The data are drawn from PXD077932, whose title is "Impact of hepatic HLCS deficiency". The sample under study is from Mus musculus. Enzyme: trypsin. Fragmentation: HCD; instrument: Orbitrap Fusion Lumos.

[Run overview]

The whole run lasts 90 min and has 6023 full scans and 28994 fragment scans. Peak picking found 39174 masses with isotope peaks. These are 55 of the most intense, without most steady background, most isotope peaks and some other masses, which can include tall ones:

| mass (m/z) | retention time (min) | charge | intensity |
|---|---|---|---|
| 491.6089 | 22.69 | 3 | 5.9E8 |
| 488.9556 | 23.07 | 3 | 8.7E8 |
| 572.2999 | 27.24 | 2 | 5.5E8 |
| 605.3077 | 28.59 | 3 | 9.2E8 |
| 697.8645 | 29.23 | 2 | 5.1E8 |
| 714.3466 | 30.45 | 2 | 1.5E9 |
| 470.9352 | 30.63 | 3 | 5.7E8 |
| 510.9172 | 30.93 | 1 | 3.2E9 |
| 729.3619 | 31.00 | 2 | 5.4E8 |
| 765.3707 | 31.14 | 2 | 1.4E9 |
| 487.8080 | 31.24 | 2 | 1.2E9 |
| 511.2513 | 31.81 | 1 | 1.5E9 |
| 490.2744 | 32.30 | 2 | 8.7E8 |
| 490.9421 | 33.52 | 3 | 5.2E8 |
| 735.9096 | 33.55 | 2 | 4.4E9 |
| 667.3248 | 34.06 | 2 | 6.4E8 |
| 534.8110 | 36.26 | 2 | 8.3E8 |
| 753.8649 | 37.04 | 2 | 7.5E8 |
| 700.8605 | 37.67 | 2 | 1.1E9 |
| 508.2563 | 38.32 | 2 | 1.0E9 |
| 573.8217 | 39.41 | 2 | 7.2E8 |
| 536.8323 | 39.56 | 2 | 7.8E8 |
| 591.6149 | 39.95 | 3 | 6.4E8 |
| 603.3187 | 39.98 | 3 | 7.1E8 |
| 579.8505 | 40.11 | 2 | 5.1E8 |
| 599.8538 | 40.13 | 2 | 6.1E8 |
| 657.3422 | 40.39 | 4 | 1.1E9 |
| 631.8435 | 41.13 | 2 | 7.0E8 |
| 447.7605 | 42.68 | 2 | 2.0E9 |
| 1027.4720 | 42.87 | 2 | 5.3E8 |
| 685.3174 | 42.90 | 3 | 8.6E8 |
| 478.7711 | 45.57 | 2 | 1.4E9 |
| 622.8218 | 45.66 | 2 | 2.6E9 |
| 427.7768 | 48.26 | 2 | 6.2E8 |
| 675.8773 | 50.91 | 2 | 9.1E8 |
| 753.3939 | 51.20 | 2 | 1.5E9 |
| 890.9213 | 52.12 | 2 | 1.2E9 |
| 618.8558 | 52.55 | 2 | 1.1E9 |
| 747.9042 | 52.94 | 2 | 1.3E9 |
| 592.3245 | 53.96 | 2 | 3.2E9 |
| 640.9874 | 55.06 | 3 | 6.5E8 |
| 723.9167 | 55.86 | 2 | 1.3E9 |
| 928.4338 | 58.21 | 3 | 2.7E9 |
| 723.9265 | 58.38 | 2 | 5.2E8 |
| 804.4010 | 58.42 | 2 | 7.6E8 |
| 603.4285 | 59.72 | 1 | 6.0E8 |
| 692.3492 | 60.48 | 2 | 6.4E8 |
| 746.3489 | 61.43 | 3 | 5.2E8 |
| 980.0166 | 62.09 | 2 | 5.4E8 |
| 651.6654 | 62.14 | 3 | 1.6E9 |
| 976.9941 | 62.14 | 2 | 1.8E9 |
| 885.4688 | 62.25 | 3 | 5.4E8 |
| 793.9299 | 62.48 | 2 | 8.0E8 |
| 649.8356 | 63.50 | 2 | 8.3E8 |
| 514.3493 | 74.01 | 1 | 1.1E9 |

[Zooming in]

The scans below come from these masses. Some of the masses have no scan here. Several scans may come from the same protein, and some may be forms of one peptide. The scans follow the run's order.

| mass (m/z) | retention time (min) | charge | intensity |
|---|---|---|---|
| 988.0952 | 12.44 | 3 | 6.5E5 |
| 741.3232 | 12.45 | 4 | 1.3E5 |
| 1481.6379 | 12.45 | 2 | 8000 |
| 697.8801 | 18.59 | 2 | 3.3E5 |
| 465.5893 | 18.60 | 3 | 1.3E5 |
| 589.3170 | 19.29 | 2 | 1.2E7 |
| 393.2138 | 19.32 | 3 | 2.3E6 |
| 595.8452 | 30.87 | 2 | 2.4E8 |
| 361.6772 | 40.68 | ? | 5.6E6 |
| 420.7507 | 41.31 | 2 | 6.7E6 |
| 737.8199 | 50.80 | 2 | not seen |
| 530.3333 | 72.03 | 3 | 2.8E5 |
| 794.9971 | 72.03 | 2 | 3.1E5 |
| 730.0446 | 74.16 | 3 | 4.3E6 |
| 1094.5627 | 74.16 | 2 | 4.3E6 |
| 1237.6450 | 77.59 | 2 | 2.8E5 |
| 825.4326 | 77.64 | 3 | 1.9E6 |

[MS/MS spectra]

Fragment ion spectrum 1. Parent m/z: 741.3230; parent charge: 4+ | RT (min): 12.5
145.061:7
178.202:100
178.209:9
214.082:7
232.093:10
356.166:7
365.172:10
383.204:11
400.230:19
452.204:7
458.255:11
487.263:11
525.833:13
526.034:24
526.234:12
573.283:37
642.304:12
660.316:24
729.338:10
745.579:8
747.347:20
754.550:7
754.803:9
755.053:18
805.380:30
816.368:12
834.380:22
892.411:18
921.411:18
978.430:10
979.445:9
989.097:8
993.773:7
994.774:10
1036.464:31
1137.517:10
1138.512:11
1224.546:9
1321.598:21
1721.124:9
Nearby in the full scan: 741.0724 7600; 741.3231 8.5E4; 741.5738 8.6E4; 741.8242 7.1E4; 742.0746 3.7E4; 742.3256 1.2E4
First choice: (tmt)-GGGGN(deam)SSSSGSGSGSGSGSPSTGSSGSSSSPGAR [90%]
Peak labels: 145.061 = int SG | 214.082 = int SSG-H2O | 232.093 = int SSG | 383.204 = y4-NH3 | 400.230 = y4 | 458.255 = b4 | 487.263 = y5 | 573.283 = b5 | 642.304 = b6-H2O | 660.316 = b6 | 729.338 = b7-H2O | 747.347 = b7 | 805.380 = y9 | 816.368 = b8-H2O | 834.380 = b8 | 892.411 = y10 | 921.411 = b9 | 978.430 = b10 | 979.445 = y11 | 1036.464 = y12 | 1137.517 = y13 | 1138.512 = y13 isotope | 1224.546 = y14 | 1321.598 = y15

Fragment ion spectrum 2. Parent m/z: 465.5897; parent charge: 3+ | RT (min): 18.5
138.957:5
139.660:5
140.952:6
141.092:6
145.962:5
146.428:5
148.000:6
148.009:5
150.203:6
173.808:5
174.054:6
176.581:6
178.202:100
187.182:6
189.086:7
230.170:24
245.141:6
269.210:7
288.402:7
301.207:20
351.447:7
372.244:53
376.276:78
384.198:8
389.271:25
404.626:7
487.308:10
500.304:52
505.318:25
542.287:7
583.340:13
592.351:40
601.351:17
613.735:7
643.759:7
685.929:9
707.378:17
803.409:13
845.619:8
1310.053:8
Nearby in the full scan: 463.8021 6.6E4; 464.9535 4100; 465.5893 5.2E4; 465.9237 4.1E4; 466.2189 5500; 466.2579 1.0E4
First choice: (tmt)-AAQTSDSEK(tmt) [99%]
Peak labels: 189.086 = int TS | 230.170 = tag ion | 301.207 = b1 | 372.244 = b2 | 376.276 = y1 | 487.308 = y2-H2O | 500.304 = b3 | 505.318 = y2 | 583.340 = b4-H2O | 592.351 = y3 | 601.351 = b4 | 707.378 = y4 | 803.409 = b6

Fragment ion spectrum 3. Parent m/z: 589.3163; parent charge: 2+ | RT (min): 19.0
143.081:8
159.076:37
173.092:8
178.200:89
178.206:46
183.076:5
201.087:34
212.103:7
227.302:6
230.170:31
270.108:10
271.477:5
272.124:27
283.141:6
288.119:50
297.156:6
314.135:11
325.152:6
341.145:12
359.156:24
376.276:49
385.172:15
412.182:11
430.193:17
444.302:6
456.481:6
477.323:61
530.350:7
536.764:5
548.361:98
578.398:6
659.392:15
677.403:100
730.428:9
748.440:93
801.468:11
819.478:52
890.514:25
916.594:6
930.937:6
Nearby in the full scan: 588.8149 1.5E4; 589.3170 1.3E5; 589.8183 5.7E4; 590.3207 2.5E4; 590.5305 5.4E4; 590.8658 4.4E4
First choice: SAEAAAEATK(tmt) [99%]
Peak labels: 143.081 = int AA | 159.076 = b2 | 173.092 = int AT | 183.076 = int AE-H2O | 201.087 = int AE | 230.170 = tag ion | 270.108 = b3-H2O | 272.124 = int AEA | 288.119 = b3 | 341.145 = b4-H2O | 359.156 = b4 | 376.276 = y1 | 412.182 = b5-H2O | 430.193 = b5 | 477.323 = y2 | 530.350 = y3-H2O | 548.361 = y3 | 659.392 = y4-H2O | 677.403 = y4 | 730.428 = y5-H2O | 748.440 = y5 | 801.468 = y6-H2O | 819.478 = y6 | 890.514 = y7

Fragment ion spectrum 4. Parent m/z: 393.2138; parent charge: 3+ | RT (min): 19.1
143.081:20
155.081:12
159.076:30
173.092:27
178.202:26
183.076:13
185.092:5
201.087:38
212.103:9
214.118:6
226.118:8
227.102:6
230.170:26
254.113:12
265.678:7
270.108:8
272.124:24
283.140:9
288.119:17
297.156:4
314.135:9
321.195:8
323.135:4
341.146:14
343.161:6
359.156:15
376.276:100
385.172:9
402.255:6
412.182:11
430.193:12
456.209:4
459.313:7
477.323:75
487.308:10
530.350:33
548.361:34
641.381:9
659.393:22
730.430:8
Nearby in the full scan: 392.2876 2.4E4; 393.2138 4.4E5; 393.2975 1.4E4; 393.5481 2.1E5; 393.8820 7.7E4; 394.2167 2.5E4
Same neutral mass as scan 3, in a different charge state and at about the same time. Recurring here: that scan's b2, b3, b4, b5, y1, y2 and y3.
First choice: SAEAAAEATK(tmt) [99%]
Peak labels: 143.081 = int AA | 155.081 = int AT-H2O | 159.076 = b2 | 173.092 = int AT | 183.076 = int AE-H2O | 201.087 = int AE | 214.118 = int AAA | 230.170 = tag ion | 254.113 = int AEA-H2O | 265.678 = y3-H2O 2+ | 270.108 = b3-H2O | 272.124 = int AEA | 288.119 = b3 | 341.146 = b4-H2O | 343.161 = int AEAA | 359.156 = b4 | 376.276 = y1 | 412.182 = b5-H2O | 430.193 = b5 | 459.313 = y2-H2O | 477.323 = y2 | 530.350 = y3-H2O | 548.361 = y3 | 659.393 = y4-H2O | 730.430 = y5-H2O

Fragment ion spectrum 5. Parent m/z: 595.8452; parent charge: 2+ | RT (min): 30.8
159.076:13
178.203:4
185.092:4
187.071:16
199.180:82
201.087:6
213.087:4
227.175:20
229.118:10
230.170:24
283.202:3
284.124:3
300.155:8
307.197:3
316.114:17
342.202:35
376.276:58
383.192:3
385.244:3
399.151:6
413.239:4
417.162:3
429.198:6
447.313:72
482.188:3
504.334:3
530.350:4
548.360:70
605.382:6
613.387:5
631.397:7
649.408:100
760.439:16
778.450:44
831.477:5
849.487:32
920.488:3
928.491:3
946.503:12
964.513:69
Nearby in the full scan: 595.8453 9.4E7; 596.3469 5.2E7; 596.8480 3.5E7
First choice: LIDAETTAK(tmt) [99%]
Peak labels: 159.076 = int DA-CO | 187.071 = int DA | 199.180 = a2 | 201.087 = int AE | 227.175 = b2 | 229.118 = int ID | 230.170 = tag ion | 300.155 = int IDA | 316.114 = int DAE | 342.202 = b3 | 376.276 = y1 | 385.244 = a4 | 413.239 = b4 | 417.162 = int DAET | 429.198 = int IDAE | 447.313 = y2 | 530.350 = y3-H2O | 548.360 = y3 | 631.397 = y4-H2O | 649.408 = y4 | 760.439 = y5-H2O | 778.450 = y5 | 831.477 = y6-H2O | 849.487 = y6 | 946.503 = y7-H2O | 964.513 = y7

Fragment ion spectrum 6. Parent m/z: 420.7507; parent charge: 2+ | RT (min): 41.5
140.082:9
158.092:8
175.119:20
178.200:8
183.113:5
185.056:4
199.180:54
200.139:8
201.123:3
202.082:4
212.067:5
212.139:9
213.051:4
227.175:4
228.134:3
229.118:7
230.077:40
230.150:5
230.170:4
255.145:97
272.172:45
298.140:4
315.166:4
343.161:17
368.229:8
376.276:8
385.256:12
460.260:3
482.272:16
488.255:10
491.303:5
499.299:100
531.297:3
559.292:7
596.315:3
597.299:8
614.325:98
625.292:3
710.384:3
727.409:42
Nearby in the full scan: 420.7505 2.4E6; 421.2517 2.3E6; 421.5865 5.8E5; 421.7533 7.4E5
First choice: LLDNLPR [98%]
Peak labels: 158.092 = y1-NH3 | 175.119 = y1 | 199.180 = a2 | 200.139 = int NL-CO | 201.123 = int LD-CO | 202.082 = int DN-CO | 227.175 = b2 | 228.134 = int NL | 229.118 = int LD | 230.077 = int DN | 255.145 = y2-NH3 | 272.172 = y2 | 343.161 = int LDN | 368.229 = y3-NH3 | 385.256 = y3 | 482.272 = y4-NH3 | 499.299 = y4 | 596.315 = y5-H2O | 597.299 = y5-NH3 | 614.325 = y5 | 710.384 = y6-NH3 | 727.409 = y6

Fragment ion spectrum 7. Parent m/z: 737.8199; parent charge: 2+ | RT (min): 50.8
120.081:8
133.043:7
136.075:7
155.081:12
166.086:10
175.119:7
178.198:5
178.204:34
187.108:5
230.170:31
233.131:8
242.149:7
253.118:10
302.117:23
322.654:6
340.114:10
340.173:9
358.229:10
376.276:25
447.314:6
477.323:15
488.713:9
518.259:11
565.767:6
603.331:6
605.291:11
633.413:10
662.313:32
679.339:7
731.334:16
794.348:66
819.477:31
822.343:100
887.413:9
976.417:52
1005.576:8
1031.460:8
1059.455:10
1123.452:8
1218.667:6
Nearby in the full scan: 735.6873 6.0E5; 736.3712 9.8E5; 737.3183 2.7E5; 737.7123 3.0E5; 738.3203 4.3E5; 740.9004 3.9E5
First choice: (tmt)-QC(cam)SGC(cam)PGM(ox)VSF [99%]
Peak labels: 120.081 = imm(F) | 133.043 = imm(C(cam)) | 166.086 = y1 | 230.170 = tag ion | 253.118 = y2 | 302.117 = int PGM(ox) | 358.229 = b1 | 518.259 = b2 | 605.291 = b3 | 662.313 = b4 | 794.348 = a5 | 822.343 = b5 | 976.417 = b7 | 1059.455 = b8-CH4SO | 1123.452 = b8

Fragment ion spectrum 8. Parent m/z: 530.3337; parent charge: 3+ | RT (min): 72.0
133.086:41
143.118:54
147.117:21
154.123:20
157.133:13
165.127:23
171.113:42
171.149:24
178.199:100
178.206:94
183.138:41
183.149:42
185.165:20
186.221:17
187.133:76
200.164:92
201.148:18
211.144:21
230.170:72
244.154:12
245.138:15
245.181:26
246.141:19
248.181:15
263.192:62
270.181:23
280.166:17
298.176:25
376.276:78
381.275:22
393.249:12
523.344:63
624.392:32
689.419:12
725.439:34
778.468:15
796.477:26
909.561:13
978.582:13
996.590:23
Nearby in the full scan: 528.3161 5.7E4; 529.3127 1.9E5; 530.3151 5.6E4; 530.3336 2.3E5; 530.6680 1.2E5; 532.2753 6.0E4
First choice: AVVLPISLATTFK(tmt) [99%]
Peak labels: 143.118 = a2 | 171.113 = b2 | 230.170 = tag ion | 270.181 = b3 | 280.166 = int PIS-H2O | 298.176 = int PIS | 376.276 = y1 | 523.344 = y2 | 624.392 = y3 | 725.439 = y4 | 778.468 = y5-H2O | 796.477 = y5 | 909.561 = y6 | 978.582 = y7-H2O | 996.590 = y7

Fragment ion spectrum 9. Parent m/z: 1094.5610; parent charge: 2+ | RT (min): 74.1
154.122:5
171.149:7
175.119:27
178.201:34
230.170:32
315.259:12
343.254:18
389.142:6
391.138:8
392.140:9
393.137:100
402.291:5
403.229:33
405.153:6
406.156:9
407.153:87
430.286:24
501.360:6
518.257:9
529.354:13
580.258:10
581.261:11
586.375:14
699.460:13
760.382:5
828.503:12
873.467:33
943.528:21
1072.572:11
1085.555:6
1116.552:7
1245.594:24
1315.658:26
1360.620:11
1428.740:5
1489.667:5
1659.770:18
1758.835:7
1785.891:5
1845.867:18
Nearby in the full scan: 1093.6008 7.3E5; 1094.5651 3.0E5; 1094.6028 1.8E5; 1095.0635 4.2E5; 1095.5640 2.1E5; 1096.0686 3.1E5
First choice: (tmt)-LSVGLEDEQDLLEDLDR [99%]
Peak labels: 175.119 = y1 | 230.170 = tag ion | 315.259 = a1 | 343.254 = b1 | 402.291 = a2 | 403.229 = y3 | 430.286 = b2 | 501.360 = a3 | 518.257 = y4 | 529.354 = b3 | 586.375 = b4 | 699.460 = b5 | 760.382 = y6 | 828.503 = b6 | 873.467 = y7 | 943.528 = b7 | 1072.572 = b8 | 1085.555 = parent-H2O 2+ | 1116.552 = y9 | 1245.594 = y10 | 1315.658 = b10 | 1360.620 = y11 | 1428.740 = b11 | 1489.667 = y12 | 1659.770 = y14 | 1758.835 = y15 | 1785.891 = b14 | 1845.867 = y16

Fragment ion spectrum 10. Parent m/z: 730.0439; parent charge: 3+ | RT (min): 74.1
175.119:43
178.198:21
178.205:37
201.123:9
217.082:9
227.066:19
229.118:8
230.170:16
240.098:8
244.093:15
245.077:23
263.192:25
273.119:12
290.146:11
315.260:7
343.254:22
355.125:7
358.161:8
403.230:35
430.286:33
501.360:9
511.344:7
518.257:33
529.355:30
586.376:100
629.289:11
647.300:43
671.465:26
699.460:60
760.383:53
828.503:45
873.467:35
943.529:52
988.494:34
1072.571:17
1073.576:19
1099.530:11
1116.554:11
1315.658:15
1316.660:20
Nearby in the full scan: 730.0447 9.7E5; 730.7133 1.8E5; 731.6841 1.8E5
The same neutral mass as scan 9, at another charge and at about the same time. The peaks in common include scan 9's b8, b10, y1, y3, y4, y6, y7 and y9.
First choice: (tmt)-LSVGLEDEQDLLEDLDR [99%]
Peak labels: 175.119 = y1 | 201.123 = int DL-CO | 217.082 = int ED-CO | 227.066 = int ED-H2O | 229.118 = int DL | 230.170 = tag ion | 244.093 = int QD | 245.077 = int ED | 273.119 = y2-NH3 | 290.146 = y2 | 315.260 = a1 | 343.254 = b1 | 358.161 = int LED | 403.230 = y3 | 430.286 = b2 | 501.360 = a3 | 511.344 = b3-H2O | 518.257 = y4 | 529.355 = b3 | 586.376 = b4 | 629.289 = y5-H2O | 647.300 = y5 | 671.465 = a5 | 699.460 = b5 | 760.383 = y6 | 828.503 = b6 | 873.467 = y7 | 943.529 = b7 | 988.494 = y8 | 1072.571 = b8 | 1073.576 = b8 isotope | 1099.530 = y9-NH3 | 1116.554 = y9 | 1315.658 = b10 | 1316.660 = b10 isotope

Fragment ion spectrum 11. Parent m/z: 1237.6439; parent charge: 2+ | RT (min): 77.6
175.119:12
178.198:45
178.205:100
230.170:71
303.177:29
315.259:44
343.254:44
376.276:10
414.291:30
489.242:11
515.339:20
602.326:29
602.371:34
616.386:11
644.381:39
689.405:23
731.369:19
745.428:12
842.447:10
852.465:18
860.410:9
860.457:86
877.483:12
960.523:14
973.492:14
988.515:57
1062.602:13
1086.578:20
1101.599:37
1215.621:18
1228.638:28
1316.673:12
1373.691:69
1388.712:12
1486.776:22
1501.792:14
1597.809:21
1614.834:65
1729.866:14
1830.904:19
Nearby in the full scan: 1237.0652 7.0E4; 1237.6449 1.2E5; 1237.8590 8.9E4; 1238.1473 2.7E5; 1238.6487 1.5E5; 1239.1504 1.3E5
First choice: (tmt)-IATETDQIGTEIIEELGEQR [99%]
Peak labels: 175.119 = y1 | 230.170 = tag ion | 303.177 = y2 | 315.259 = a1 | 343.254 = b1 | 414.291 = b2 | 489.242 = y4 | 515.339 = b3 | 602.326 = y5 | 616.386 = a4 | 644.381 = b4 | 731.369 = y6 | 745.428 = b5 | 842.447 = b6-H2O | 860.410 = y7 | 860.457 = b6 | 960.523 = a7 | 973.492 = y8 | 988.515 = b7 | 1086.578 = y9 | 1101.599 = b8 | 1215.621 = y10 | 1228.638 = parent-H2O 2+ | 1316.673 = y11 | 1373.691 = y12 | 1388.712 = b11 | 1486.776 = y13 | 1501.792 = b12 | 1597.809 = y14-NH3 | 1614.834 = y14 | 1729.866 = y15 | 1830.904 = y16

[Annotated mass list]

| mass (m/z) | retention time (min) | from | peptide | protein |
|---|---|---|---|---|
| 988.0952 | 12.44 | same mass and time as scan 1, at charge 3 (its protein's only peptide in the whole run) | (tmt)-GGGGN(deam)SSSSGSGSGSGSGSPSTGSSGSSSSPGAR | Asph (rests on one peptide) |
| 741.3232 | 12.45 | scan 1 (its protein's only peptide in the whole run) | (tmt)-GGGGN(deam)SSSSGSGSGSGSGSPSTGSSGSSSSPGAR | Asph (rests on one peptide) |
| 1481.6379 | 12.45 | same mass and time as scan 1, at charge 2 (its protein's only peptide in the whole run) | (tmt)-GGGGN(deam)SSSSGSGSGSGSGSPSTGSSGSSSSPGAR | Asph (rests on one peptide) |
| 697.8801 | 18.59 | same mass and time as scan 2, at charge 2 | (tmt)-AAQTSDSEK(tmt) | Taldo1 |
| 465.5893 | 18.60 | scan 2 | (tmt)-AAQTSDSEK(tmt) | Taldo1 |
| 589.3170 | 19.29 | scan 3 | SAEAAAEATK(tmt) | Tkfc |
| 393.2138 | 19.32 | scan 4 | SAEAAAEATK(tmt) | Tkfc |
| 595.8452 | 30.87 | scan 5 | LIDAETTAK(tmt) | Tkfc |
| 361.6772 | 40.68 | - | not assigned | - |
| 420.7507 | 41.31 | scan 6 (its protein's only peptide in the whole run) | LLDNLPR | Lonp2 (or a close relative) (rests on one peptide) |
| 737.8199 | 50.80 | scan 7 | (tmt)-QC(cam)SGC(cam)PGM(ox)VSF | Cth |
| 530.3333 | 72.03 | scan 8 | AVVLPISLATTFK(tmt) | Cth |
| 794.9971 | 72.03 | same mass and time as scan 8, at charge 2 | AVVLPISLATTFK(tmt) | Cth |
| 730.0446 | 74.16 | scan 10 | (tmt)-LSVGLEDEQDLLEDLDR | Cth |
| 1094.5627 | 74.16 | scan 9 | (tmt)-LSVGLEDEQDLLEDLDR | Cth |
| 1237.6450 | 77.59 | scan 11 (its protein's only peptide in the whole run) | (tmt)-IATETDQIGTEIIEELGEQR | Vti1b (rests on one peptide) |
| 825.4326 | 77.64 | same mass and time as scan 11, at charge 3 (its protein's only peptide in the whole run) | (tmt)-IATETDQIGTEIIEELGEQR | Vti1b (rests on one peptide) |

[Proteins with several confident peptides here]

- Scans 3, 4 and 5: 2 peptides of Triokinase/FMN cyclase (Tkfc, Q8VC30). These scans cover residues 326-334 and 526-535 of its 578 residues.
- Scans 7, 8, 9 and 10: 3 peptides of Cystathionine gamma-lyase (Cth, Q8VCN5). These scans cover residues 35-47, 305-315 and 375-391 of its 398 residues.